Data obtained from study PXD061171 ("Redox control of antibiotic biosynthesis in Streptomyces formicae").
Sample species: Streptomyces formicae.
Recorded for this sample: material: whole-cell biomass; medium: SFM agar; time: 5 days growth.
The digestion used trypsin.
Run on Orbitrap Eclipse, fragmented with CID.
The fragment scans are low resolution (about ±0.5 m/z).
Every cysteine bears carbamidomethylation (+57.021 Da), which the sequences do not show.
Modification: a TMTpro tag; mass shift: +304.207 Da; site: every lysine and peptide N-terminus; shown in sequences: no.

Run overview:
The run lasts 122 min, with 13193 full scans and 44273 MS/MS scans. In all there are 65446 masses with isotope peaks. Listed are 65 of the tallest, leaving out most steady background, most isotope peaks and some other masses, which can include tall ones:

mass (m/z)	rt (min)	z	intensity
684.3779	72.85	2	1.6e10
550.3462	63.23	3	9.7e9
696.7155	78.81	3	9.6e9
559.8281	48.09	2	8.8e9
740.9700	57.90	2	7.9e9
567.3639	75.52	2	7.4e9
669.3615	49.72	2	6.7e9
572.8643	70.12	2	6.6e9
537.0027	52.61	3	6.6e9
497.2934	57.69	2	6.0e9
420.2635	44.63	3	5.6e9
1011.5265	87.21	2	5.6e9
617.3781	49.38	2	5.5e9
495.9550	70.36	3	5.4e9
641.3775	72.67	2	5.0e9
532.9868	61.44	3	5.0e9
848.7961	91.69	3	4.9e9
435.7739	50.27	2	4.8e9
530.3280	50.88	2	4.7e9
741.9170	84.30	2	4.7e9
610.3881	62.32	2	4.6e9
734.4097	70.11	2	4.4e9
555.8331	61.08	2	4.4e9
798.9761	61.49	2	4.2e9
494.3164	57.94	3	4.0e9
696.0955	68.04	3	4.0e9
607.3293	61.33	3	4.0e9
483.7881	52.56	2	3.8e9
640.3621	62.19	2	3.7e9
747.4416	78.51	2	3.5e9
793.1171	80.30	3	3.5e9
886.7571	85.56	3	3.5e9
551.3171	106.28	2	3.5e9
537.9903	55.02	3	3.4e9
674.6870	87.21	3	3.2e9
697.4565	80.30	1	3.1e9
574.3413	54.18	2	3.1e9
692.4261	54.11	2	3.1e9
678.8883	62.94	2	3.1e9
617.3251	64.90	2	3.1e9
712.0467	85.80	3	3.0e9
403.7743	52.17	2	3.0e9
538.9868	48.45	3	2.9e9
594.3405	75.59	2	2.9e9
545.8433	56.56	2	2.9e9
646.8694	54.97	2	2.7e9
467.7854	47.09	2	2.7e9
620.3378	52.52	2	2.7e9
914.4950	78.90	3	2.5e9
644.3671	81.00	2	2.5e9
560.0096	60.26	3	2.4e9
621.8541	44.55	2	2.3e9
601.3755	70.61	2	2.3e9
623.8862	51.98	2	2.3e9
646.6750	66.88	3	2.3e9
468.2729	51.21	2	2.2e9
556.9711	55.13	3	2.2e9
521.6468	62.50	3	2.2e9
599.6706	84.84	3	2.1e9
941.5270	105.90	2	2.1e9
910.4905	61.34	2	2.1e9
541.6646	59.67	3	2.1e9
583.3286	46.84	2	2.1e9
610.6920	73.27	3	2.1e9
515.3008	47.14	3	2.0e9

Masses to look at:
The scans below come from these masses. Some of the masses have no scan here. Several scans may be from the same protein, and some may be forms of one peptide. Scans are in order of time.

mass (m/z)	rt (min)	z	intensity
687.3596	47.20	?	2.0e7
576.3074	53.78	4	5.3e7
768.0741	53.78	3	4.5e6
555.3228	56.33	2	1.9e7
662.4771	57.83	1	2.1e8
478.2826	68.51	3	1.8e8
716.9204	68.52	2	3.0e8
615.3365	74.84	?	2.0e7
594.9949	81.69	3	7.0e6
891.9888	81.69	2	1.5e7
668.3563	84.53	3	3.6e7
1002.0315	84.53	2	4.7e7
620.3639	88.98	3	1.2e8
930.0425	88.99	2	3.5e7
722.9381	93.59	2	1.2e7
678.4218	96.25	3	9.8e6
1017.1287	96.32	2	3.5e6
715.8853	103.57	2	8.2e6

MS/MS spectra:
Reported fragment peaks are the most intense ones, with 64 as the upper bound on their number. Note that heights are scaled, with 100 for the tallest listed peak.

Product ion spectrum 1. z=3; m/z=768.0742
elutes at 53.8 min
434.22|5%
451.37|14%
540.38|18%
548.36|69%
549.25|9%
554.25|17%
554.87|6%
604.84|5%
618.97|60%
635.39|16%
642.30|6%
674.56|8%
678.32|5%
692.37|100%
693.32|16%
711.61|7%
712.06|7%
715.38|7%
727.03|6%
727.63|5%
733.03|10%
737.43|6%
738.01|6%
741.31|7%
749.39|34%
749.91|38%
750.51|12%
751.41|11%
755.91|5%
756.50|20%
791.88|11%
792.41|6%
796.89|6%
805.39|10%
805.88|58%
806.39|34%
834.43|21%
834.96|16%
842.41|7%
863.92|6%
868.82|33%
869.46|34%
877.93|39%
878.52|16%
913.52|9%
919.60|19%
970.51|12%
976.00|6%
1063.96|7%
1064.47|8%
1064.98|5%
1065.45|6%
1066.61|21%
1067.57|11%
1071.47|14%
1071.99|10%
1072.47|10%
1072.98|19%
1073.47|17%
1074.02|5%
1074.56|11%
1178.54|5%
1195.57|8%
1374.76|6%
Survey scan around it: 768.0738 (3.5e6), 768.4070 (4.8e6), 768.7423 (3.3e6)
Assignment: EAHEAAGHEFNLGSPK
Reliability: 0.99
Protein: DNA polymerase I (polA, A0A291Q672)
Interpreted peaks:
y4 or b10^2+: 692.37
y2: 548.36
b9^2+: 618.97
b12^2+: 805.88
b14^2+: 877.93
b11^2+: 749.39
b13^2+: 834.43
y7: 1066.61
y6: 919.60
b8^2+: 554.25
y3: 635.39
y1: 451.37
b7: 970.51
y7 isotope: 1067.57
y5: 805.39
b6: 913.52
y2 isotope: 549.25
y8: 1195.57
b5: 842.41
b3: 642.30
b12-H2O^2+: 796.89
b1: 434.22

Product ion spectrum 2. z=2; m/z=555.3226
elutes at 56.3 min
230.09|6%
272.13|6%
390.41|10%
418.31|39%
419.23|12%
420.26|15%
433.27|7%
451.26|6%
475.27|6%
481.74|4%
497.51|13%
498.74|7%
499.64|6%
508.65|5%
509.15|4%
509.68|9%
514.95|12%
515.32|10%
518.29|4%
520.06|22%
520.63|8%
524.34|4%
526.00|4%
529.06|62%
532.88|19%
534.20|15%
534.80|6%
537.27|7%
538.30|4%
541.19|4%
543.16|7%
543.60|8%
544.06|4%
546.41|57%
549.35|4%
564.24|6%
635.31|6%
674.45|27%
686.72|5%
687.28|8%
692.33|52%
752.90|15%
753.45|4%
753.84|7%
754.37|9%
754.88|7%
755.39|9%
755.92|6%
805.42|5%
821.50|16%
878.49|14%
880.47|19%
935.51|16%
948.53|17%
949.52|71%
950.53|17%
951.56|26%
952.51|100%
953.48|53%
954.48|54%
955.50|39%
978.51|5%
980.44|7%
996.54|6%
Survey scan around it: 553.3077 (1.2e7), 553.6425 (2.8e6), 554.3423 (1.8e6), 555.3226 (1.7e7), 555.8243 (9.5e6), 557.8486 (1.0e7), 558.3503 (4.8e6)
Assignment: IGAQFGGR
Reliability: 0.99
Protein: Chromosomal replication initiator protein DnaA (dnaA, A0A291QBA1)
Interpreted peaks:
y7: 692.33
b1: 418.31
b4: 674.45
b5: 821.50
b7: 935.51
b6: 878.49
a1: 390.41
b2: 475.27
y3-NH3: 272.13
y6: 635.31
y5: 564.24
a3: 518.29

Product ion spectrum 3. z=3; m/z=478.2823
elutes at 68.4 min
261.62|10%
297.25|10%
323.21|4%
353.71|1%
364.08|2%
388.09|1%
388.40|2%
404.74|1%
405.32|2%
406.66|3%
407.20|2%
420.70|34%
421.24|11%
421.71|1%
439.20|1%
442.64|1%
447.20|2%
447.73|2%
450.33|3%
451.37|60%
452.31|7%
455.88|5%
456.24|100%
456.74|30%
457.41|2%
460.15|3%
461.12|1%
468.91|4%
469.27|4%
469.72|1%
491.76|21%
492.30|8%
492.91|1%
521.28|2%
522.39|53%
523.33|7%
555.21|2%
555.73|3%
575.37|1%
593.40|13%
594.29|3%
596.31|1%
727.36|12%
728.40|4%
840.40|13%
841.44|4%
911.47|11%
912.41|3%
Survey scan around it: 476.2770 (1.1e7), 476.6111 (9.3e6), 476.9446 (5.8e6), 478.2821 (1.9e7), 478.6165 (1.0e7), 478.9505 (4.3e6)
Assignment: SFAETAAK
Reliability: 0.98
Protein: HAMP domain-containing protein (KY5_6191, A0A291QHL3)
Interpreted peaks:
b6^2+: 456.24
y1: 451.37
y2: 522.39
b5^2+: 420.70
b7^2+: 491.76
b5: 840.40
y3: 593.40
b6: 911.47
y2^2+: 261.62
y3^2+: 297.25
y2 isotope: 523.33
y1 isotope: 452.31
b5 isotope: 841.44
y3 isotope: 594.29
b6 isotope: 912.41
b6-H2O^2+: 447.20

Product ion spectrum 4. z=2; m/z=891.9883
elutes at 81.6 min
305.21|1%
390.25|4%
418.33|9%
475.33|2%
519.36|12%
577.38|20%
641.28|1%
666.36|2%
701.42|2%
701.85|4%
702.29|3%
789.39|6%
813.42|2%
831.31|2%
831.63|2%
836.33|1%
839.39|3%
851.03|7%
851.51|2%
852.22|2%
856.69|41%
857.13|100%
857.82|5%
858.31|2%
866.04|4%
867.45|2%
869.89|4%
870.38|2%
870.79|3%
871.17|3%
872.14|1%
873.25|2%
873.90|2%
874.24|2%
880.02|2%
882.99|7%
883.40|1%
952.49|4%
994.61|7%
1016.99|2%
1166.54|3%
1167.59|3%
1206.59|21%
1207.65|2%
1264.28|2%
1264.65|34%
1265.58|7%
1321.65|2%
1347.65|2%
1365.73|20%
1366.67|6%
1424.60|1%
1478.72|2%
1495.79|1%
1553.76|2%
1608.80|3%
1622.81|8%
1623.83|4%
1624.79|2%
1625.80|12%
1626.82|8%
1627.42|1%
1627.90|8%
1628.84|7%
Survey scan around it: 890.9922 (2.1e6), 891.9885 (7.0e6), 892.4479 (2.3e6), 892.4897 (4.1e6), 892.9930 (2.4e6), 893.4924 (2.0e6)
Assignment: LTPSQYPDFAALR
Reliability: 0.99
Protein: DNA polymerase I (polA, A0A291Q672)
Interpreted peaks:
y11: 1264.65
b8: 1206.59
y5: 577.38
y12: 1365.73
b2: 519.36
b1: 418.33
b6: 994.61
parent-H2O^2+: 882.99
y11 isotope: 1265.58
y7: 789.39
y12 isotope: 1366.67
y8: 952.49
a1: 390.25
y10: 1167.59
b12: 1608.80
b11-NH3: 1478.72
b5-H2O: 813.42
b8 isotope: 1207.65
y12-H2O: 1347.65
b11: 1495.79

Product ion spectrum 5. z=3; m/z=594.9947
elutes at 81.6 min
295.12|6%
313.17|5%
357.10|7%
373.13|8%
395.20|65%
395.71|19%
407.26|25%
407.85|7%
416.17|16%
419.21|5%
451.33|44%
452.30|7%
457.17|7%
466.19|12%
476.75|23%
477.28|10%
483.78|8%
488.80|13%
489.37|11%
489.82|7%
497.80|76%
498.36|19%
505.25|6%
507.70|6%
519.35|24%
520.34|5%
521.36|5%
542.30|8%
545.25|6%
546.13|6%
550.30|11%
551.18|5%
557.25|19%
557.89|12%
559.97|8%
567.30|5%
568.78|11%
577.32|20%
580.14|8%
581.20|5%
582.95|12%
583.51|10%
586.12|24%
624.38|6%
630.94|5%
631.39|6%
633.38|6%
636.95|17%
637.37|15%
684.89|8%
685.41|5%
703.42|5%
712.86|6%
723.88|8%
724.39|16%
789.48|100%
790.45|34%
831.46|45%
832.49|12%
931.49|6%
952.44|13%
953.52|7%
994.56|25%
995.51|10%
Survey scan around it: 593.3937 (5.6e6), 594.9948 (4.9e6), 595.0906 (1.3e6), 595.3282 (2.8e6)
The same neutral mass as scan 4, in a different charge state and at about the same time. Recurring here: scan 4's b2, b6, y5, y7 and y8.
Assignment: LTPSQYPDFAALR
Reliability: 0.85
Protein: DNA polymerase I (polA, A0A291Q672)
Interpreted peaks:
y7: 789.48
b6^2+: 497.80
y7^2+: 395.20
b5: 831.46
y7 isotope: 790.45
b6: 994.56
b2: 519.35
y8^2+: 476.75
y5: 577.32
b6-H2O^2+: 488.80
y8: 952.44
b5 isotope: 832.49
b6 isotope: 995.51
y8 isotope: 953.52
b10^2+: 712.86
b4: 703.42
b2 isotope: 520.34
b4-H2O: 685.41

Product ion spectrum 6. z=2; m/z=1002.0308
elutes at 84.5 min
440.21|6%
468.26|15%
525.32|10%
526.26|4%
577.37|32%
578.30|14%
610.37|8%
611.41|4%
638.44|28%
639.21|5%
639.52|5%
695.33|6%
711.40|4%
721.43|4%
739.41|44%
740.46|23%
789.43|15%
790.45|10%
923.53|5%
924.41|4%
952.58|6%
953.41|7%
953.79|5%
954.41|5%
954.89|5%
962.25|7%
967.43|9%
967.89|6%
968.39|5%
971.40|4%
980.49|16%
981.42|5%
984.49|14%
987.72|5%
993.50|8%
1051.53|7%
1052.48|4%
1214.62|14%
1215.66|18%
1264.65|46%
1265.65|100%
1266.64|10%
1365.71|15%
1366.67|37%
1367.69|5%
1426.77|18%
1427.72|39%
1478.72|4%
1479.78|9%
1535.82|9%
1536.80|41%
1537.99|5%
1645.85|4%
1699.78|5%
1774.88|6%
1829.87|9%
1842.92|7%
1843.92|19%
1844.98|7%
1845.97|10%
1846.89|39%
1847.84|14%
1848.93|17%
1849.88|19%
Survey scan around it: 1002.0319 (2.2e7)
Against scan 5, this peptide measures about 220.08 Da heavier. Recurring here: scan 5's y5, y7 and y8. Moved by the same mass: that scan's b2 to 739.41 (b4 here), b4 to 923.53 (b6 here), b5 to 1051.53 (b7 here), b6 to 1214.62 (b8 here).
Assignment: YGLTPSQYPDFAALR
Reliability: 0.99
Protein: DNA polymerase I (polA, A0A291Q672)
Interpreted peaks:
y11: 1264.65
b4: 739.41
y5: 577.37
b3: 638.44
b4 isotope: 740.46
b10: 1426.77
y12: 1365.71
y7: 789.43
b1: 468.26
y5 isotope: 578.30
b8: 1214.62
b2: 525.32
y7 isotope: 790.45
y14: 1535.82
a3: 610.37
b7: 1051.53
y8: 952.58
a1: 440.21
b6: 923.53
b7 isotope: 1052.48
b4-H2O: 721.43
b6 isotope: 924.41
b2 isotope: 526.26
y13: 1478.72
a4: 711.40

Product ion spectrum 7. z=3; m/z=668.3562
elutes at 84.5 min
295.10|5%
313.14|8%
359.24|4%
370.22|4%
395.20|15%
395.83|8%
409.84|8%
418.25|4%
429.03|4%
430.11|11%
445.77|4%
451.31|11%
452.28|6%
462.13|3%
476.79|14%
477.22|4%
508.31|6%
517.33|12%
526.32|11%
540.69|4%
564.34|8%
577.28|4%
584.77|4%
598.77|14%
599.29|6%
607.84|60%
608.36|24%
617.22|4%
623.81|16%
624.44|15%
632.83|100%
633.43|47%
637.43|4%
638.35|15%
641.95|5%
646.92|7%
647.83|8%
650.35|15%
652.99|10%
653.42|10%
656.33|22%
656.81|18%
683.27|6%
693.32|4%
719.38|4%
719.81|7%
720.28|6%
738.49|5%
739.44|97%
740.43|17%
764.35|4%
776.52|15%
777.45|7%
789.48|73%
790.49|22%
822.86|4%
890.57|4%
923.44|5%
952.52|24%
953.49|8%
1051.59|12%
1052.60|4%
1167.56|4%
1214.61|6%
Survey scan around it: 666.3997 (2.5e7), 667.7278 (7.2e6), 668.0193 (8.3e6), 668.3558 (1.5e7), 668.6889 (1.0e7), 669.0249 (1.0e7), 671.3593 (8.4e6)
The same neutral mass as scan 6, in a different charge state and at about the same time. The peaks in common include that scan's b3, b4, b6, b7, b8, y5, y7 and y8.
Assignment: YGLTPSQYPDFAALR
Reliability: 0.99
Protein: DNA polymerase I (polA, A0A291Q672)
Interpreted peaks:
y11^2+: 632.83
b4: 739.44
y7: 789.48
b8^2+: 607.84
y8: 952.52
y7 isotope: 790.49
b9^2+: 656.33
b4 isotope: 740.43
y11-H2O^2+: 623.81
b3: 638.35
y7^2+: 395.20
b8-H2O^2+: 598.77
y8^2+: 476.79
b7: 1051.59
b7-H2O^2+: 517.33
b7^2+: 526.32
y8 isotope: 953.49
y12^2+: 683.27
b8: 1214.61
b6: 923.44
y5: 577.28
y10: 1167.56
y9^2+: 540.69
b12^2+: 822.86
y3: 359.24
b7 isotope: 1052.60

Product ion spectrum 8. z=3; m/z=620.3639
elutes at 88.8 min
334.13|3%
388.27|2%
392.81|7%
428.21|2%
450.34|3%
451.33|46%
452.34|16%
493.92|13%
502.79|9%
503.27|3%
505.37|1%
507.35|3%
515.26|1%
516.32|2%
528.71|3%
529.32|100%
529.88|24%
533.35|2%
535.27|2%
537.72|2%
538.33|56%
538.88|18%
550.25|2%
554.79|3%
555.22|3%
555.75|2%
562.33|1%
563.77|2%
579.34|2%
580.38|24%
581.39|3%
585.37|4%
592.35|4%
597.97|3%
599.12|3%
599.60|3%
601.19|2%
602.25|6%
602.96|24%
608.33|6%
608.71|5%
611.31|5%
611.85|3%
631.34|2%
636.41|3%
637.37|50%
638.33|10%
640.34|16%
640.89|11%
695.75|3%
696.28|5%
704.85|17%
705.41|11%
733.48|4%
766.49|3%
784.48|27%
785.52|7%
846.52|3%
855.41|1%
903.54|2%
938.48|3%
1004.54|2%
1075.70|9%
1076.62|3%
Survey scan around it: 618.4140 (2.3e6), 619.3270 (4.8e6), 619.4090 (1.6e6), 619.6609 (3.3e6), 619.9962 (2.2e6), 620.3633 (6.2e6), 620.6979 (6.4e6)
Assignment: TVLDLGTAFGEK
Reliability: 0.99
Protein: DNA polymerase I (polA, A0A291Q672)
Interpreted peaks:
b8-H2O^2+: 529.32
b8^2+: 538.33
y3: 637.37
y1: 451.33
y4: 784.48
b9-H2O^2+: 602.96
y2: 580.38
b11^2+: 704.85
b10^2+: 640.34
b7-H2O^2+: 493.92
y3 isotope: 638.33
b8: 1075.70
b7^2+: 502.79
y4 isotope: 785.52
y4^2+: 392.81
b4: 733.48
b5: 846.52
b9^2+: 611.85
b8 isotope: 1076.62
y2 isotope: 581.39
y7^2+: 507.35
y4-H2O: 766.49
b7: 1004.54
b10-H2O^2+: 631.34
y8^2+: 563.77
b6: 903.54
b2: 505.37

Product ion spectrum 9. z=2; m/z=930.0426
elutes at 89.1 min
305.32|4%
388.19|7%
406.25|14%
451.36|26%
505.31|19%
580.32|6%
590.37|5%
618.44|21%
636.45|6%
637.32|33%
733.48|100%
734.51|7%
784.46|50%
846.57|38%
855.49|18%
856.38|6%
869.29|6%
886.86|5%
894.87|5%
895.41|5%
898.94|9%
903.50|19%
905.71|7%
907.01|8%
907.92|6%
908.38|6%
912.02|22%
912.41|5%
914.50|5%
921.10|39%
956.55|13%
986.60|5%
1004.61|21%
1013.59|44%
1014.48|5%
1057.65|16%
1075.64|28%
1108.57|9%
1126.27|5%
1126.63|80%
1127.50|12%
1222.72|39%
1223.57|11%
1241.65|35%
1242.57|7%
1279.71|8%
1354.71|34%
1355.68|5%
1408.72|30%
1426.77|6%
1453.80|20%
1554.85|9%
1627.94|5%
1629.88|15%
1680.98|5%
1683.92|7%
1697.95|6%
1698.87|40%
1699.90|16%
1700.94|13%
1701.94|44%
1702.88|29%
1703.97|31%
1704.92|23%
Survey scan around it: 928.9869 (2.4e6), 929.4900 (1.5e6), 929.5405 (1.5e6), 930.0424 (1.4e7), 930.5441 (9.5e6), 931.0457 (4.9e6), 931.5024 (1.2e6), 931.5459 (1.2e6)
Same neutral mass as scan 8, in a different charge state and at about the same time. The peaks in common include that scan's b5, b6, b7, b8, y1, y2, y3 and y4.
Assignment: TVLDLGTAFGEK
Reliability: 0.99
Protein: DNA polymerase I (polA, A0A291Q672)
Interpreted peaks:
b4: 733.48
y8: 1126.63
y4: 784.46
y7: 1013.59
parent-H2O^2+: 921.10
b9: 1222.72
b5: 846.57
y9: 1241.65
y10: 1354.71
y3: 637.32
b11: 1408.72
b8: 1075.64
y1: 451.36
b3: 618.44
b7: 1004.61
y11: 1453.80
b6: 903.50
b2: 505.31
y5: 855.49
b8-H2O: 1057.65
b1: 406.25
y6: 956.55
y8 isotope: 1127.50
b9 isotope: 1223.57
y8-H2O: 1108.57
b10: 1279.71
y9 isotope: 1242.57
b4 isotope: 734.51
y5 isotope: 856.38
y2: 580.32
y7 isotope: 1014.48
b7-H2O: 986.60
a3: 590.37
y10 isotope: 1355.68

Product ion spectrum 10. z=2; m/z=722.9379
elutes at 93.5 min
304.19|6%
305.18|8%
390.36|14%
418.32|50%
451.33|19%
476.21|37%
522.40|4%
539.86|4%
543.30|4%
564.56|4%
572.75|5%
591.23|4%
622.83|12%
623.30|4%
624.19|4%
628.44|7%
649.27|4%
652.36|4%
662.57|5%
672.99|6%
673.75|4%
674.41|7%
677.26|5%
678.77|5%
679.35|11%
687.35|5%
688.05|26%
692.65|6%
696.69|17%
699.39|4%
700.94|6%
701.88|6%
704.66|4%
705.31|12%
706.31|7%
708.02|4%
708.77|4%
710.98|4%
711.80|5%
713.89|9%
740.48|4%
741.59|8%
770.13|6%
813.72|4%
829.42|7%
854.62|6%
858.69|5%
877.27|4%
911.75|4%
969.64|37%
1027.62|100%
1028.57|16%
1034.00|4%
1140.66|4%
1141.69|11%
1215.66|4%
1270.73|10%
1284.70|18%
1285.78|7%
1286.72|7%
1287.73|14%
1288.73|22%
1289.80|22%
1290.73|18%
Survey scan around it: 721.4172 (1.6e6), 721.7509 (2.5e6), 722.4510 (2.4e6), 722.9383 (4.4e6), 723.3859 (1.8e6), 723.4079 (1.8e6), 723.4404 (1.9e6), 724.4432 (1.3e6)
Assignment: LPLLLDATER
Reliability: 0.99
Protein: Phenylacetate-coenzyme A ligase (KY5_7674c, A0A291QMB5)
Interpreted peaks:
y9: 1027.62
b1: 418.32
y4: 476.21
b6: 969.64
y9 isotope: 1028.57
a1: 390.36
b8: 1141.69
b9: 1270.73
parent-H2O^2+: 713.89
b4: 741.59
b3: 628.44
y2: 304.19
b5: 854.62
y6-NH3: 687.35
y5: 591.23

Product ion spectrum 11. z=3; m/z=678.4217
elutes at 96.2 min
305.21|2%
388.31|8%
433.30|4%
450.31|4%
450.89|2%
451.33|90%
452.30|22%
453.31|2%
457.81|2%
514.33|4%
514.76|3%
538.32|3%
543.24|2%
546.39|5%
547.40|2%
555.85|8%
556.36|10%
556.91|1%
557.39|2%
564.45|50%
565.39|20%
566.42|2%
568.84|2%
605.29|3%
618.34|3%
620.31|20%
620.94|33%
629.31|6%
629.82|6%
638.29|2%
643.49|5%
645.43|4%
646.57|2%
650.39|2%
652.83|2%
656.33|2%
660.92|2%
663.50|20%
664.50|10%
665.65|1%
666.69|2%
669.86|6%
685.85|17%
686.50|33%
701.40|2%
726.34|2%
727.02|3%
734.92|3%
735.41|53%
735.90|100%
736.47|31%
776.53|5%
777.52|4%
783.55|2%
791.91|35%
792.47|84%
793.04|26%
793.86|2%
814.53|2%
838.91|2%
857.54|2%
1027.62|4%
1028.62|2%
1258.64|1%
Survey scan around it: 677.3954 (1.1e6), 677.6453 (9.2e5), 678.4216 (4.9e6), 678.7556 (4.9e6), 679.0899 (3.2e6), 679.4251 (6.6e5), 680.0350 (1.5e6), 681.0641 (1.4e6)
Assignment: QPVDLGLTEIVLK
Reliability: 0.99
Protein: Chromosomal replication initiator protein DnaA (dnaA, A0A291QBA1)
Interpreted peaks:
b11^2+: 735.90
y1: 451.33
y2: 564.45
b12^2+: 791.91
y1 isotope: 452.30
y2 isotope: 565.39
y3: 663.50
b9-H2O^2+: 620.31
b10^2+: 685.85
y3 isotope: 664.50
b8-H2O^2+: 555.85
y4: 776.53
y2-H2O: 546.39
b7^2+: 514.33
b7: 1027.62
b6^2+: 457.81
b7 isotope: 1028.62
y2-H2O isotope: 547.40
b5: 857.54

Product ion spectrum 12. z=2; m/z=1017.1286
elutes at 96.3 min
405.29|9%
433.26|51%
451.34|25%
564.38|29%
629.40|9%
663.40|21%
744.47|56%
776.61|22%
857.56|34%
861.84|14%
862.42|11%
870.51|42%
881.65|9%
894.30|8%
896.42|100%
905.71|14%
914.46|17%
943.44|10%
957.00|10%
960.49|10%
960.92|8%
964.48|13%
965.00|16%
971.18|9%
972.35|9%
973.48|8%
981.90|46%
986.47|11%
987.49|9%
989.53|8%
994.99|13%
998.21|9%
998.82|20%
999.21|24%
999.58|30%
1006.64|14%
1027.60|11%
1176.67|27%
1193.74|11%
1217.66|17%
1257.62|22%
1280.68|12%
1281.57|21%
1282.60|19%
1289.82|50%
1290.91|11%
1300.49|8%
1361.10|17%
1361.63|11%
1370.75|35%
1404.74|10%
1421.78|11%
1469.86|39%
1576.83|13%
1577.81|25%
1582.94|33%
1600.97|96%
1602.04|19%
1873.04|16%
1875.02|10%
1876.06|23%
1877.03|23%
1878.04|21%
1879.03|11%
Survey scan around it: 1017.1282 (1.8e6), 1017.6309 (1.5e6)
The same neutral mass as scan 11, at another charge and at about the same time. Recurring here: that scan's b5, b7, y1, y2, y3 and y4.
Assignment: QPVDLGLTEIVLK
Reliability: 0.99
Protein: Chromosomal replication initiator protein DnaA (dnaA, A0A291QBA1)
Interpreted peaks:
b6-H2O: 896.42
y12: 1600.97
b4: 744.47
b1: 433.26
y9: 1289.82
b11: 1469.86
b10: 1370.75
b5: 857.56
b12: 1582.94
a7: 999.58
y2: 564.38
y8: 1176.67
y1: 451.34
y4: 776.61
b9: 1257.62
y3: 663.40
y12 isotope: 1602.04
b6: 914.46
y5: 905.71
y6: 1006.64
b7: 1027.60
y9 isotope: 1290.91
y10: 1404.74
a1: 405.29
b3: 629.40

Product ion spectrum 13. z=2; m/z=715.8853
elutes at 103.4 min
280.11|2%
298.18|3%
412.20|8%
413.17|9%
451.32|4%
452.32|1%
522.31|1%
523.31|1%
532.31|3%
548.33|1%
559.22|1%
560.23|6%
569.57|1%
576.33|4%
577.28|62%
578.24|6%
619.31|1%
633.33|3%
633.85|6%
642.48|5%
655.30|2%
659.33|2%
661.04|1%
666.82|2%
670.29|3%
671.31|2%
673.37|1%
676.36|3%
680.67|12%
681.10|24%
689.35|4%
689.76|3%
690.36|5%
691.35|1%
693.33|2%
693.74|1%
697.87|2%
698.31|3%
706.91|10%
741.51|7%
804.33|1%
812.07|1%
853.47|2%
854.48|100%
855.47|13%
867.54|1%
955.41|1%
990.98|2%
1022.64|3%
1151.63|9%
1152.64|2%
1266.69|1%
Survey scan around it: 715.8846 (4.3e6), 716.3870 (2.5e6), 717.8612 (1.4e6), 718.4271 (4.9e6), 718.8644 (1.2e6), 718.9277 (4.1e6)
Assignment: AFFALPAENF
Reliability: 0.99
Protein: DNA polymerase I (polA, A0A291Q672)
Interpreted peaks:
b5: 854.48
y5: 577.28
b5 isotope: 855.47
parent-H2O^2+: 706.91
b8: 1151.63
b4: 741.51
y5 isotope: 578.24
y5-NH3: 560.23
y6: 690.36
a3: 642.48
b7: 1022.64
b3: 670.29
y2: 280.11
b8 isotope: 1152.64
b3 isotope: 671.31
y6 isotope: 691.35

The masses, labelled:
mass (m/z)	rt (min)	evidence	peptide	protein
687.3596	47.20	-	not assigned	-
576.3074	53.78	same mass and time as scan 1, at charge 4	EAHEAAGHEFNLGSPK	polA
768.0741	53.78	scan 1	EAHEAAGHEFNLGSPK	polA
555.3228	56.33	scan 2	IGAQFGGR	dnaA
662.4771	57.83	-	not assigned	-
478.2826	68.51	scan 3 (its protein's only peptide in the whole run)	SFAETAAK	HAMP domain-containing protein (A0A291QHL3) (rests on one peptide)
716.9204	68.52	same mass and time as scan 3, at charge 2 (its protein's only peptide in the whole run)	SFAETAAK	HAMP domain-containing protein (A0A291QHL3) (rests on one peptide)
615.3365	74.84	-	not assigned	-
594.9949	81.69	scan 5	LTPSQYPDFAALR	polA
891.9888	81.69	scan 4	LTPSQYPDFAALR	polA
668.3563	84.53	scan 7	YGLTPSQYPDFAALR	polA
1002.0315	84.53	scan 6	YGLTPSQYPDFAALR	polA
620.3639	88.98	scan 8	TVLDLGTAFGEK	polA
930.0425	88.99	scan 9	TVLDLGTAFGEK	polA
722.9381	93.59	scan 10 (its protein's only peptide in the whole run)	LPLLLDATER	Phenylacetate-coenzyme A ligase (A0A291QMB5) (rests on one peptide)
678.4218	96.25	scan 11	QPVDLGLTEIVLK	dnaA
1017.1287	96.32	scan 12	QPVDLGLTEIVLK	dnaA
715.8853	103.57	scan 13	AFFALPAENF	polA

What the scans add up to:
- Scans 1, 4, 5, 6, 7, 8, 9 and 13: 5 peptides of DNA polymerase I (polA, A0A291Q672). These scans cover residues 36-45, 190-204, 489-500 and 553-568 of its 913 residues.
- Scans 2, 11 and 12: 2 peptides of Chromosomal replication initiator protein DnaA (dnaA, A0A291QBA1). These scans cover residues 481-493 and 557-564 of its 600 residues.